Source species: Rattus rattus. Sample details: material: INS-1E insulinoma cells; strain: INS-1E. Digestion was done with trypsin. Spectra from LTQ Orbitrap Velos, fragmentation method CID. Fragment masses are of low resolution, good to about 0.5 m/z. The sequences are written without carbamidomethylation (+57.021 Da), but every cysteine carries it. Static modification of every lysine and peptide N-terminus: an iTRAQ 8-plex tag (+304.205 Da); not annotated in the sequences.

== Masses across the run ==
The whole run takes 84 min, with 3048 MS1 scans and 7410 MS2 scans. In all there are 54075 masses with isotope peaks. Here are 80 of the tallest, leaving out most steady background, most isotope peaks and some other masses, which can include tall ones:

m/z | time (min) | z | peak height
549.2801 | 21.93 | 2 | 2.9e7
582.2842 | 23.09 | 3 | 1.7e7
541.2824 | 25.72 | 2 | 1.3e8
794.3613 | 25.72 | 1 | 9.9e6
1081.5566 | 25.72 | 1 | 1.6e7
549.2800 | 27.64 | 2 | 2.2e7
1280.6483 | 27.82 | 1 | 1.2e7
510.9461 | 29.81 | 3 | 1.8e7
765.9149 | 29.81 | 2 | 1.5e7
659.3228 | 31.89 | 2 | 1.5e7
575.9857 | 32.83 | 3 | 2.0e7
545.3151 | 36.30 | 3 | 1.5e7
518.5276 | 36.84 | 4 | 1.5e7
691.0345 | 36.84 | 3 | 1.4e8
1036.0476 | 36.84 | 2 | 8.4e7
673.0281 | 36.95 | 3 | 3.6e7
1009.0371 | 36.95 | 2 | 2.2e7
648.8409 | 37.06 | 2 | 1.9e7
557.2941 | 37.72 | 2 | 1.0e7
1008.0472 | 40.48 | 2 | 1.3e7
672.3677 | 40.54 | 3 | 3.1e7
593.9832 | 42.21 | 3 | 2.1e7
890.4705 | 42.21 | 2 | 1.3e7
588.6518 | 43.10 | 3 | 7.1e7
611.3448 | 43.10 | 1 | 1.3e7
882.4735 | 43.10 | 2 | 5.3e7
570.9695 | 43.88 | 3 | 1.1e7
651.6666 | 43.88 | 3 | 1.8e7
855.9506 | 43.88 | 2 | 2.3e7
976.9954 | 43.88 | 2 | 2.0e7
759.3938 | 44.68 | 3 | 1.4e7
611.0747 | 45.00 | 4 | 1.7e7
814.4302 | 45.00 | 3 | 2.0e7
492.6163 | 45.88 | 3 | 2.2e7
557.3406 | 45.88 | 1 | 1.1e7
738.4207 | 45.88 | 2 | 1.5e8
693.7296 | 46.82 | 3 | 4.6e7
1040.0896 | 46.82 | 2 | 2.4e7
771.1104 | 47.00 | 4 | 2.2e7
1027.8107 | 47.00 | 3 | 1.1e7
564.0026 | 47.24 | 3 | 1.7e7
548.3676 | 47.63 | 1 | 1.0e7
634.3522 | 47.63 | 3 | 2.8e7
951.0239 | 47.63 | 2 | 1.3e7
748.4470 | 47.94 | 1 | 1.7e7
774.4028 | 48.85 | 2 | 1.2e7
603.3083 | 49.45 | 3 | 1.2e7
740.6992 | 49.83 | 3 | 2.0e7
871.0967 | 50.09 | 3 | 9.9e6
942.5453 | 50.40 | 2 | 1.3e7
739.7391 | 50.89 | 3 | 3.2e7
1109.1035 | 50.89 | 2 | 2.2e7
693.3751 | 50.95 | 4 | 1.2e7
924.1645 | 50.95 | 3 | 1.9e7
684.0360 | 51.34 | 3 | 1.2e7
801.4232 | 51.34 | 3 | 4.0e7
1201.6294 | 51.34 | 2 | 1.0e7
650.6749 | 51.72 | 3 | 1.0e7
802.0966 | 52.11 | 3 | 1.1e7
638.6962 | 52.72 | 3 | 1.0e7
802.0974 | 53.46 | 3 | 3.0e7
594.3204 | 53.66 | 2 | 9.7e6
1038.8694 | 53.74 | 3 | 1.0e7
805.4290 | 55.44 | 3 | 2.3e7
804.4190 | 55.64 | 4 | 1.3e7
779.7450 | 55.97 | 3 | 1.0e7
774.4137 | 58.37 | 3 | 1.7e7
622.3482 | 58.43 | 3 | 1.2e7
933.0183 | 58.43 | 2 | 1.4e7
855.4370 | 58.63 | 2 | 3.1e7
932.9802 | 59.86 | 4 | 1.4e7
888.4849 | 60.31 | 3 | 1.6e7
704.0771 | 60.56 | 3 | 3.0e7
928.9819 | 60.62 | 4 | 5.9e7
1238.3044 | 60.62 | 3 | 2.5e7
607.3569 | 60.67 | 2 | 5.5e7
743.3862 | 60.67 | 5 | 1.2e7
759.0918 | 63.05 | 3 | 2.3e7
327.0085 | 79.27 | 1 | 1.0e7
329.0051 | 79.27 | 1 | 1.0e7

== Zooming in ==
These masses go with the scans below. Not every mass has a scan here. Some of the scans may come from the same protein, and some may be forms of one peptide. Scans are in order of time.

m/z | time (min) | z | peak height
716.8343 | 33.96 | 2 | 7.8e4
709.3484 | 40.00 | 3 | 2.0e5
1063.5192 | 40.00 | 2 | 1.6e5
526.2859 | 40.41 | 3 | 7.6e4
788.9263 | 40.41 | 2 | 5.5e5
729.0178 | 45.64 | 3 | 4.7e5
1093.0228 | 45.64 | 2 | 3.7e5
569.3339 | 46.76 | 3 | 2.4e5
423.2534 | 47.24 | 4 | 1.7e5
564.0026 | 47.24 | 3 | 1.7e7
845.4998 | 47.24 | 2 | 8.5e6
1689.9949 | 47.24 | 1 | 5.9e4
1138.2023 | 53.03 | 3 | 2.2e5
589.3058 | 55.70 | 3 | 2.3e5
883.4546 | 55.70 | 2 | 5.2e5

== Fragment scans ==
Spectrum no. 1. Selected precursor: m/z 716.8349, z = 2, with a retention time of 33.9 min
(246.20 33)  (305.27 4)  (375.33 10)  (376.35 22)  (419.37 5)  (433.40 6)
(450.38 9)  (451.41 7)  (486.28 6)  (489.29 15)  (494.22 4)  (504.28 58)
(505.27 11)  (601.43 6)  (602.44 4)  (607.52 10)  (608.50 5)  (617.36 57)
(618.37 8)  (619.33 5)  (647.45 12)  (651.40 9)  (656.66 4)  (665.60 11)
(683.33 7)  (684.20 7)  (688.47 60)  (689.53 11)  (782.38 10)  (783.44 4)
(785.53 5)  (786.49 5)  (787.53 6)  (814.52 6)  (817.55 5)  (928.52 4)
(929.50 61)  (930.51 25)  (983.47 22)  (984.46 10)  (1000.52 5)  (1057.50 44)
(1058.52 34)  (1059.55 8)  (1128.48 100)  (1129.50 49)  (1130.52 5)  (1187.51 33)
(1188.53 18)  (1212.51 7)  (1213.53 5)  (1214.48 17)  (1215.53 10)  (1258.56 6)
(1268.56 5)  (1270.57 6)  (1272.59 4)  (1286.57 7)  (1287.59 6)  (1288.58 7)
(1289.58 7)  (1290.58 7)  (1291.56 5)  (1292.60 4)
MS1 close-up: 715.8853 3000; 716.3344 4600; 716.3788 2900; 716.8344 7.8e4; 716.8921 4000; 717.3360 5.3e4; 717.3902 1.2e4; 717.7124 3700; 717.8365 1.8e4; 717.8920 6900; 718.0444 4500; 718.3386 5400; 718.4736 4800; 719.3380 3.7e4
Identified fragments: 246.20 y2 | 375.33 y3 | 504.28 y4 | 782.38 y6 | 1000.52 y7 | 1057.50 y8 | 376.35 b1 | 433.40 b2 | 651.40 b3 | 814.52 b4 | 929.50 b5 | 1187.51 b7 | 1258.56 b8 | 486.28 y4-H2O | 601.43 y5-H2O | 983.47 y7-NH3 | 786.49 a4 | 505.27 y4 isotope | 783.44 y6 isotope | 930.51 b5 isotope | 984.46 y7-NH3 isotope | 1188.53 b7 isotope
Leading candidate: AGW[Dioxidation]YDEEAR (90%)

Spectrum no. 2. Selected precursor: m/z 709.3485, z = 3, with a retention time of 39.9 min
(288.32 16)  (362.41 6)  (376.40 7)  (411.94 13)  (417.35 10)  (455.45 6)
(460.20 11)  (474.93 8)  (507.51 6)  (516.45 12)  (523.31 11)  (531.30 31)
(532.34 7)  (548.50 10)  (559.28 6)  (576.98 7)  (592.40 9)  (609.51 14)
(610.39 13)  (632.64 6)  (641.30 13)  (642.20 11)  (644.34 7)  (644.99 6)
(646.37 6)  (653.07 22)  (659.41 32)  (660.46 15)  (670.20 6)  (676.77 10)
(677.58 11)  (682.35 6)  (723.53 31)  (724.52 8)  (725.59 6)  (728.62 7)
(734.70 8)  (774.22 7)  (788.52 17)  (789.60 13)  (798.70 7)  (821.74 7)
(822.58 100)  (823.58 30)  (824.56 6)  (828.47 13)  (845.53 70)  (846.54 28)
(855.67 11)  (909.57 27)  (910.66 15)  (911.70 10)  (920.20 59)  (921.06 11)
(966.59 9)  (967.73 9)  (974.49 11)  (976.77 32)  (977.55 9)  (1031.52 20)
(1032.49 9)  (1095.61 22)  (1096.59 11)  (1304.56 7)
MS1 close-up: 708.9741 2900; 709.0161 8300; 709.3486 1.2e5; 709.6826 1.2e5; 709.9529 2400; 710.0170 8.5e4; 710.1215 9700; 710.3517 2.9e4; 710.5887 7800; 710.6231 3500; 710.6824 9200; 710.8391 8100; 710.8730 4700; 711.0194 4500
Identified fragments: 288.32 y2 | 417.35 y3 | 531.30 y4 | 659.41 y5 | 788.52 y6 | 845.53 y7 | 974.49 y8 | 1031.52 y9 | 516.45 y9++ | 609.51 y11++ | 1304.56 y12 | 653.07 y12++ | 376.40 b1 | 523.31 b2 | 723.53 b4 | 822.58 b5 | 411.94 b5++ | 909.57 b6 | 966.59 b7 | 1095.61 b8 | 548.50 b8++ | 576.98 b9++ | 641.30 b10++ | 734.70 b12++ | 798.70 b13++ | 855.67 b14++ | 920.20 b15++ | 976.77 b16++ | 828.47 y7-NH3 | 507.51 y9-H2O++ | 592.40 b3-H2O | 967.73 b16-H2O++ | 532.34 y4 isotope | 660.46 y5 isotope | 724.52 b4 isotope | 823.58 b5 isotope | 846.54 y7 isotope | 910.66 b6 isotope | 1032.49 y9 isotope | 1096.59 b8 isotope
Leading candidate: AM[Oxidation]SLVSGEGEGEQNEIR (99%)

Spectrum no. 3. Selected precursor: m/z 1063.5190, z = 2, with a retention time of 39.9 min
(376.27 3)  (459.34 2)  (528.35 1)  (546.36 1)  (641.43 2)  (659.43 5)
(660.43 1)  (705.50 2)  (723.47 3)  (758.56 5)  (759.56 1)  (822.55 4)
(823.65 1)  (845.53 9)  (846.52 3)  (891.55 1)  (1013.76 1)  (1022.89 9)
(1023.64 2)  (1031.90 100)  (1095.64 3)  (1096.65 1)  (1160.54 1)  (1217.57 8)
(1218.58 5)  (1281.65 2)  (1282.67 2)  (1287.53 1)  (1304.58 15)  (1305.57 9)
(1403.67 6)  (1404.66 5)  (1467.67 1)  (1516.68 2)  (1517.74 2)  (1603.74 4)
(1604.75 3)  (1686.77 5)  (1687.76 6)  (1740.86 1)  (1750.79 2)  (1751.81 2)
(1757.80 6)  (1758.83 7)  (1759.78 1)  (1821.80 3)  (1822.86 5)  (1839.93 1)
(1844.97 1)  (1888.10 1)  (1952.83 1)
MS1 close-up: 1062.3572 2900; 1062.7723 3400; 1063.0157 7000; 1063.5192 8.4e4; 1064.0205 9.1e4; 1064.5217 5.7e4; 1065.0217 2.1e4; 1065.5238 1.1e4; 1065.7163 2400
The same neutral mass as scan 2, at another charge and at about the same time. Shared peaks include that scan's b1, b4, b5, b8, y5, y7 and y12.
Identified fragments: 659.43 y5 | 845.53 y7 | 1217.57 y11 | 1304.58 y12 | 1403.67 y13 | 1603.74 y15 | 376.27 b1 | 723.47 b4 | 822.55 b5 | 1095.64 b8 | 1281.65 b10 | 641.43 y5-H2O | 705.50 b4-H2O | 891.55 b6-H2O | 1821.80 b15-NH3 | 660.43 y5 isotope | 823.65 b5 isotope | 846.52 y7 isotope | 1096.65 b8 isotope | 1218.58 y11 isotope | 1282.67 b10 isotope | 1305.57 y12 isotope | 1404.66 y13 isotope | 1604.75 y15 isotope
Leading candidate: AM[Oxidation]SLVSGEGEGEQNEIR (99%)

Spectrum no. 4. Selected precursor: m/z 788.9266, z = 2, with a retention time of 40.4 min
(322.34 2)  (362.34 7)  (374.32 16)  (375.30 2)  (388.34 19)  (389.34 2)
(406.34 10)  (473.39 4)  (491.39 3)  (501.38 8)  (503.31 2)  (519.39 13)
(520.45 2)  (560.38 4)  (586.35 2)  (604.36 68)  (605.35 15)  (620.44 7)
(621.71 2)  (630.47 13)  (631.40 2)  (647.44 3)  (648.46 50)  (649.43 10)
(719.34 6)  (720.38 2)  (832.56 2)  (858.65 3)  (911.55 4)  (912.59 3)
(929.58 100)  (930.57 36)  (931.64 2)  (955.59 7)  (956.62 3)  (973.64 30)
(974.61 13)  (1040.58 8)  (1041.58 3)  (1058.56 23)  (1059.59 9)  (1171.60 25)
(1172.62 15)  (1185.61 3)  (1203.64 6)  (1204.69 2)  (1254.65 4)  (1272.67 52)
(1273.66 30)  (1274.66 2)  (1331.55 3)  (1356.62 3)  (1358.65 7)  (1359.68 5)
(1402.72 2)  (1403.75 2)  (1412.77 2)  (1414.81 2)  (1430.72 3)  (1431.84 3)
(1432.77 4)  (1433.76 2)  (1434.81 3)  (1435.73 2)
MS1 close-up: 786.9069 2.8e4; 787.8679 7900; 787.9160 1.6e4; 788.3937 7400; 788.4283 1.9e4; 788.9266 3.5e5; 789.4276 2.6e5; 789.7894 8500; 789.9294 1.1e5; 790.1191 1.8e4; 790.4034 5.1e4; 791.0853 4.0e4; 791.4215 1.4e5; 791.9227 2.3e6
Identified fragments: 374.32 y4 | 503.31 y5 | 604.36 y6 | 719.34 y7 | 832.56 y8 | 929.58 y9 | 1058.56 y10 | 1171.60 y11 | 406.34 b1 | 519.39 b2 | 648.46 b3 | 858.65 b5 | 973.64 b6 | 1203.64 b8 | 1402.72 b11 | 911.55 y9-H2O | 1040.58 y10-H2O | 501.38 b2-H2O | 630.47 b3-H2O | 955.59 b6-H2O | 1185.61 b8-H2O | 491.39 a2 | 620.44 a3 | 375.30 y4 isotope | 520.45 b2 isotope | 605.35 y6 isotope | 649.43 b3 isotope | 720.38 y7 isotope | 930.57 y9 isotope | 974.61 b6 isotope | 1059.59 y10 isotope | 1172.62 y11 isotope | 1204.69 b8 isotope | 1403.75 b11 isotope
Leading candidate: TLEPLDTEGAAR (99%)

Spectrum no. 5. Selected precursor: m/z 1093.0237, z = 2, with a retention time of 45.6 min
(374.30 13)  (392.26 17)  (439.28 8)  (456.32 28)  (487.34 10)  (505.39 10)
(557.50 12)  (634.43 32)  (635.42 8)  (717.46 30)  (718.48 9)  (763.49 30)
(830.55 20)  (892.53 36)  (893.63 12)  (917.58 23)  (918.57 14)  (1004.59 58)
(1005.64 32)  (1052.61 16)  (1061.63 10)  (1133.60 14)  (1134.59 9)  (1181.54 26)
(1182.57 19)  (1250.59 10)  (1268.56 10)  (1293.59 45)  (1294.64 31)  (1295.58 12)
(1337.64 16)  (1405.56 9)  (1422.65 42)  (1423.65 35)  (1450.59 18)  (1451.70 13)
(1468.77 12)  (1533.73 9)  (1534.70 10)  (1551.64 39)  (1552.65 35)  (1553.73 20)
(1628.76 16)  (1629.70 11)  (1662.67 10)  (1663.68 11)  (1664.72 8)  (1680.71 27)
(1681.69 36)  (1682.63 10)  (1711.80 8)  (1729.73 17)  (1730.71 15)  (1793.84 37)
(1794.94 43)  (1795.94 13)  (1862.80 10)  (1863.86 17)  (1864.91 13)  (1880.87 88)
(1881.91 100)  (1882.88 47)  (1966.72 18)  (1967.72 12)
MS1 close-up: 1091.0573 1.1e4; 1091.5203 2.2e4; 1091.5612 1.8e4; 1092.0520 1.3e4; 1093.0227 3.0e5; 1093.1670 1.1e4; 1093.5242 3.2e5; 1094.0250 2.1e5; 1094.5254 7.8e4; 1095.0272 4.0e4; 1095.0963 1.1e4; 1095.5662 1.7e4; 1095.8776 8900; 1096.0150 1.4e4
Identified fragments: 456.32 y4 | 557.50 y5 | 717.46 y6 | 830.55 y7 | 917.58 y8 | 1004.59 y9 | 1133.60 y10 | 1293.59 y11 | 1422.65 y12 | 1551.64 y13 | 1680.71 y14 | 1793.84 y15 | 392.26 b1 | 505.39 b2 | 634.43 b3 | 763.49 b4 | 892.53 b5 | 1052.61 b6 | 1181.54 b7 | 1268.56 b8 | 1468.77 b10 | 1628.76 b11 | 1729.73 b12 | 439.28 y4-NH3 | 1405.56 y12-NH3 | 1533.73 y13-H2O | 1534.70 y13-NH3 | 1662.67 y14-H2O | 1663.68 y14-NH3 | 487.34 b2-H2O | 1250.59 b8-H2O | 1337.64 b9-H2O | 1711.80 b12-H2O | 635.42 b3 isotope | 718.48 y6 isotope | 893.63 b5 isotope | 918.57 y8 isotope | 1005.64 y9 isotope | 1134.59 y10 isotope | 1182.57 b7 isotope | 1294.64 y11 isotope | 1423.65 y12 isotope | 1552.65 y13 isotope | 1629.70 b11 isotope | 1664.72 y14-NH3 isotope | 1730.71 b12 isotope | 1794.94 y15 isotope
Leading candidate: SLEEECESSLCTPALR (99%)

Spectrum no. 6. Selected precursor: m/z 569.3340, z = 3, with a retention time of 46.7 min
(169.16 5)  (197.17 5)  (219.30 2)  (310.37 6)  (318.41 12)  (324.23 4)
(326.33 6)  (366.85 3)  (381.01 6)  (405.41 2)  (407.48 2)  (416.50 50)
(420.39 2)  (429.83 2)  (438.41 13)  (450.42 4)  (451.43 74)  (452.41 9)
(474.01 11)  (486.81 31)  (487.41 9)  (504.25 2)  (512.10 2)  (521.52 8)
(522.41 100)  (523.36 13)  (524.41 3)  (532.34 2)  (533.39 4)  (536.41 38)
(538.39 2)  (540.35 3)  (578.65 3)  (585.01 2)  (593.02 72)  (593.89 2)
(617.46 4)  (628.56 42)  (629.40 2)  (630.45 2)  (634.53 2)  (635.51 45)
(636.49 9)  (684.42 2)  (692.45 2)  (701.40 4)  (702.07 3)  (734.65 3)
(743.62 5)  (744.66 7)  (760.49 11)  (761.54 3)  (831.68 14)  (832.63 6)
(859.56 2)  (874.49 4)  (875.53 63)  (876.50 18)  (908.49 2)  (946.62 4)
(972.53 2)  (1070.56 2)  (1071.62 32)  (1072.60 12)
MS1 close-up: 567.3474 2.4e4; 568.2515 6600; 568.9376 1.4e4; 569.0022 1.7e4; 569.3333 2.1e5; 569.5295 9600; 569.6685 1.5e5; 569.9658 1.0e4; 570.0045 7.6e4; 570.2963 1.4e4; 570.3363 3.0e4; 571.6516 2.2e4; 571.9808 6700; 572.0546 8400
Identified fragments: 451.43 y1 | 522.41 y2 | 635.51 y3 | 318.41 y3++ | 734.65 y4 | 831.68 y5 | 416.50 y5++ | 946.62 y6 | 474.01 y6++ | 420.39 b1 | 760.49 b4 | 875.53 b5 | 438.41 b5++ | 972.53 b6 | 486.81 b6++ | 1071.62 b7 | 536.41 b7++ | 593.02 b8++ | 628.56 b9++ | 617.46 y3-H2O | 521.52 y7-H2O++ | 452.41 y1 isotope | 523.36 y2 isotope | 636.49 y3 isotope | 761.54 b4 isotope | 832.63 y5 isotope | 876.50 b5 isotope | 1072.60 b7 isotope
Leading candidate: DNP[Oxidation]LDPVLAK (60%)

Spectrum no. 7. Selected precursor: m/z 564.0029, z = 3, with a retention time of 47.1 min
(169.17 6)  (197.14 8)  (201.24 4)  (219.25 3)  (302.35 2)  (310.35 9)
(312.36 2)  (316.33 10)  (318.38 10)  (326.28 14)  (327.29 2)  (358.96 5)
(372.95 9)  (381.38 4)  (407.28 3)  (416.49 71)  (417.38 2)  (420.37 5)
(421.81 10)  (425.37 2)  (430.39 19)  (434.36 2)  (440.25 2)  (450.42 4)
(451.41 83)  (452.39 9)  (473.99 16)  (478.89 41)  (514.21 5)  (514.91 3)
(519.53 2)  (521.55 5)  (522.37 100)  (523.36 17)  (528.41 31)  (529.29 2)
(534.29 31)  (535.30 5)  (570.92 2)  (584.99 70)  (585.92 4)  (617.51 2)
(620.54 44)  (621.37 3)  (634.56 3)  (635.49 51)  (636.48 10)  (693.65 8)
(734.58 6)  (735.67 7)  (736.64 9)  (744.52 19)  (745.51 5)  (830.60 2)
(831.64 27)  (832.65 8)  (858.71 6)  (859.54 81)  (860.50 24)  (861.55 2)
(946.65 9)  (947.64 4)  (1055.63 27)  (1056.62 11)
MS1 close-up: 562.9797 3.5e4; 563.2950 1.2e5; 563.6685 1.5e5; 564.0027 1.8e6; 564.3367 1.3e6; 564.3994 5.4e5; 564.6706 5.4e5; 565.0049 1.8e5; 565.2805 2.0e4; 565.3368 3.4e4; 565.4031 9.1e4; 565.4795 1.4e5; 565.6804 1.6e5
Identified fragments: 451.41 y1 | 522.37 y2 | 635.49 y3 | 318.38 y3++ | 734.58 y4 | 831.64 y5 | 416.49 y5++ | 946.65 y6 | 473.99 y6++ | 420.37 b1 | 534.29 b2 | 316.33 b3++ | 744.52 b4 | 372.95 b4++ | 859.54 b5 | 430.39 b5++ | 478.89 b6++ | 1055.63 b7 | 528.41 b7++ | 584.99 b8++ | 620.54 b9++ | 617.51 y3-H2O | 519.53 b7-H2O++ | 452.39 y1 isotope | 523.36 y2 isotope | 535.30 b2 isotope | 636.48 y3 isotope | 745.51 b4 isotope | 832.65 y5 isotope | 860.50 b5 isotope | 947.64 y6 isotope | 1056.62 b7 isotope
Leading candidate: DNPLDPVLAK (99%)

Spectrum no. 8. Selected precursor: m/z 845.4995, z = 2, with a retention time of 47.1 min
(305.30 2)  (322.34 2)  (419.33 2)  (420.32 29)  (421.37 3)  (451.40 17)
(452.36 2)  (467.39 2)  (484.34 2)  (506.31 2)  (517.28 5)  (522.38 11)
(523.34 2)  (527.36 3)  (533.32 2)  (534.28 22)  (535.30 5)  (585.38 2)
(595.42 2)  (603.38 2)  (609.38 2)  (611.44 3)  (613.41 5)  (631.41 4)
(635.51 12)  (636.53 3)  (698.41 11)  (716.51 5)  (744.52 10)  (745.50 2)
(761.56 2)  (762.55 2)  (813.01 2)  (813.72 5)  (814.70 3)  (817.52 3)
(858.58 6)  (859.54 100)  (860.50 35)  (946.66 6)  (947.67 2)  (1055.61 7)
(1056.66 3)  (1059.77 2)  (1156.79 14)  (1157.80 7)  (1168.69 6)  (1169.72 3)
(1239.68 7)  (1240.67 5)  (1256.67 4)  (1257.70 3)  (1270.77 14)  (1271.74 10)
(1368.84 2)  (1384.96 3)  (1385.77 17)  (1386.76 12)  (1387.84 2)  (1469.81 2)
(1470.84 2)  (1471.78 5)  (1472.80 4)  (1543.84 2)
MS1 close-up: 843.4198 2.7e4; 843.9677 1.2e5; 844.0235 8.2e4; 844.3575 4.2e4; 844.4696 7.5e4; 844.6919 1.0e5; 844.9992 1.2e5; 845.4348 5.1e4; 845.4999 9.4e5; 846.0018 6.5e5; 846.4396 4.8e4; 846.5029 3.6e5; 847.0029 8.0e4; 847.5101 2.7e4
The same neutral mass as scan 7, in a different charge state and at about the same time. The peaks in common include that scan's b2, b4, b5, b7, y1, y2, y3 and y6.
Identified fragments: 451.40 y1 | 522.38 y2 | 635.51 y3 | 946.66 y6 | 1156.79 y8 | 1270.77 y9 | 420.32 b1 | 534.28 b2 | 631.41 b3 | 744.52 b4 | 859.54 b5 | 1055.61 b7 | 1168.69 b8 | 1239.68 b9 | 517.28 b2-NH3 | 613.41 b3-H2O | 506.31 a2 | 603.38 a3 | 421.37 b1 isotope | 452.36 y1 isotope | 523.34 y2 isotope | 535.30 b2 isotope | 636.53 y3 isotope | 745.50 b4 isotope | 860.50 b5 isotope | 947.67 y6 isotope | 1056.66 b7 isotope | 1157.80 y8 isotope | 1169.72 b8 isotope | 1240.67 b9 isotope | 1271.74 y9 isotope
Leading candidate: DNPLDPVLAK (99%)

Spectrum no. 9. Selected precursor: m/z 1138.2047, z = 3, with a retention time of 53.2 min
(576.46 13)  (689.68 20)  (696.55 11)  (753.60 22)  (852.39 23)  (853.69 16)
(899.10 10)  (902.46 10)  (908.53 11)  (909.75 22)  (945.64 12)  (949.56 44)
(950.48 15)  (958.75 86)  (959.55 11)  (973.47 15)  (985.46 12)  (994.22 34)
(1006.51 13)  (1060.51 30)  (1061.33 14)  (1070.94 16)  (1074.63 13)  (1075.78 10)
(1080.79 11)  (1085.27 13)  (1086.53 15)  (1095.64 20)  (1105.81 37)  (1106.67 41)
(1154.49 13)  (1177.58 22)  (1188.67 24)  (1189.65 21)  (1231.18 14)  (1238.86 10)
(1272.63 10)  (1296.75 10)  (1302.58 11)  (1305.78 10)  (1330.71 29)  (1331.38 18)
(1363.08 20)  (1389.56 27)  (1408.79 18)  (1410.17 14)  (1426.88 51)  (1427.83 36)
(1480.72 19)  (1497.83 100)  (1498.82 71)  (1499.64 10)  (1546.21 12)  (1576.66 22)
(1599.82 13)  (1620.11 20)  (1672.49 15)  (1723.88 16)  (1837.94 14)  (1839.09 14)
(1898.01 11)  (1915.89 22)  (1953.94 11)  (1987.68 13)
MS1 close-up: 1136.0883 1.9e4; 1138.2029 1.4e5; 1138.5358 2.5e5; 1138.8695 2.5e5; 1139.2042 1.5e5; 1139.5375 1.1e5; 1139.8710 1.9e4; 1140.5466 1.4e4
Identified fragments: 753.60 y6 | 973.47 y8 | 1060.51 y9 | 1188.67 y10 | 1302.58 y11 | 1389.56 y12 | 1915.89 y17 | 958.75 y17++ | 994.22 y18++ | 576.46 b3 | 689.68 b4 | 909.75 b6 | 1426.88 b11 | 1497.83 b12 | 1837.94 b15 | 1330.71 b23++ | 1576.66 b27++ | 1620.11 b28++ | 949.56 y17-H2O++ | 1105.81 b8-H2O | 1408.79 b11-H2O | 1061.33 y9 isotope | 1189.65 y10 isotope | 1427.83 b11 isotope | 1498.82 b12 isotope | 1839.09 b15 isotope
Leading candidate: SALLYGTLSSEAPQDGESNQSGYCAM[Oxidation]ISR (90%)

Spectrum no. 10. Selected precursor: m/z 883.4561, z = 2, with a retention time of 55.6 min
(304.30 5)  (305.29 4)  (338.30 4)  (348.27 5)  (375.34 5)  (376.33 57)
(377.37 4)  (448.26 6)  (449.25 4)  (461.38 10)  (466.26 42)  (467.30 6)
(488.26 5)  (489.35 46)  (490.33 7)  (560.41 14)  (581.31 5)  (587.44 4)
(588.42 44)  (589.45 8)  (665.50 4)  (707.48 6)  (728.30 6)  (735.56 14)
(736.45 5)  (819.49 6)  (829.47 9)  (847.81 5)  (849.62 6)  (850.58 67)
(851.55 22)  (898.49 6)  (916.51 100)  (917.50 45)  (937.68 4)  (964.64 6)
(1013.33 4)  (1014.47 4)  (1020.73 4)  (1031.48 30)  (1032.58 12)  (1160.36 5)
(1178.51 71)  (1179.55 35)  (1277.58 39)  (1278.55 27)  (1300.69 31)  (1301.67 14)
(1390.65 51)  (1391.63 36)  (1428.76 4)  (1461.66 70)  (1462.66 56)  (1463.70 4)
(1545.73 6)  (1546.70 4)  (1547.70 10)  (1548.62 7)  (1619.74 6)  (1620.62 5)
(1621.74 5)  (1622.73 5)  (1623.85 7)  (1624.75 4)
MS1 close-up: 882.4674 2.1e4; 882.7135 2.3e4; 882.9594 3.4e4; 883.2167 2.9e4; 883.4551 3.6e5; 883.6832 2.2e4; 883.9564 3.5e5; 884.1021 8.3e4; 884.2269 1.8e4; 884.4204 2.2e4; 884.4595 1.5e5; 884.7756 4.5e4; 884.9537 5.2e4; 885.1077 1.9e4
Identified fragments: 338.30 y2 | 466.26 y3 | 581.31 y4 | 728.30 y5 | 829.47 y6 | 916.51 y7 | 1031.48 y8 | 1178.51 y9 | 1277.58 y10 | 1390.65 y11 | 376.33 b1 | 489.35 b2 | 588.42 b3 | 735.56 b4 | 850.58 b5 | 937.68 b6 | 1300.69 b9 | 1428.76 b10 | 448.26 y3-H2O | 898.49 y7-H2O | 1020.73 b7-H2O | 348.27 a1 | 461.38 a2 | 560.41 a3 | 707.48 a4 | 377.37 b1 isotope | 467.30 y3 isotope | 490.33 b2 isotope | 589.45 b3 isotope | 736.45 b4 isotope | 851.55 b5 isotope | 917.50 y7 isotope | 1032.58 y8 isotope | 1179.55 y9 isotope | 1278.55 y10 isotope | 1301.67 b9 isotope | 1391.63 y11 isotope
Leading candidate: ALVFDSTFDQYR (99%)

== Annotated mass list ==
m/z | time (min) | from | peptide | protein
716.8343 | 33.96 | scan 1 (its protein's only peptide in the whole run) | AGW[Dioxidation]YDEEAR | Trim56 (rests on one peptide)
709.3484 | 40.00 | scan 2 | AM[Oxidation]SLVSGEGEGEQNEIR | Itpr3
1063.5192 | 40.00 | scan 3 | AM[Oxidation]SLVSGEGEGEQNEIR | Itpr3
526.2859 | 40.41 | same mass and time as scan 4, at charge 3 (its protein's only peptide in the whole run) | TLEPLDTEGAAR | Hdac7 (rests on one peptide)
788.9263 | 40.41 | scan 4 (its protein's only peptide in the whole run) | TLEPLDTEGAAR | Hdac7 (rests on one peptide)
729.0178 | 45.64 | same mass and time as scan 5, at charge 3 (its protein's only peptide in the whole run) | SLEEECESSLCTPALR | Ppp1r21 (rests on one peptide)
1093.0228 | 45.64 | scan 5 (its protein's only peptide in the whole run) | SLEEECESSLCTPALR | Ppp1r21 (rests on one peptide)
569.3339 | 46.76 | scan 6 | DNP[Oxidation]LDPVLAK (uncertain) | Lrrc59, if the peptide is right
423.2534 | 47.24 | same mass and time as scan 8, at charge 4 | DNPLDPVLAK | Lrrc59
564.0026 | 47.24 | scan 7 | DNPLDPVLAK | Lrrc59
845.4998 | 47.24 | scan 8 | DNPLDPVLAK | Lrrc59
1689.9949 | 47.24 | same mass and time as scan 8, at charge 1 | DNPLDPVLAK | Lrrc59
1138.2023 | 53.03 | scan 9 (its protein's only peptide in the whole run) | SALLYGTLSSEAPQDGESNQSGYCAM[Oxidation]ISR | Ndufaf1 (rests on one peptide)
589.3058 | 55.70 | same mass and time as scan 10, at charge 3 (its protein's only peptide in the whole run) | ALVFDSTFDQYR | Guf1 (rests on one peptide)
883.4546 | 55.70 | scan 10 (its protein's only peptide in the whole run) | ALVFDSTFDQYR | Guf1 (rests on one peptide)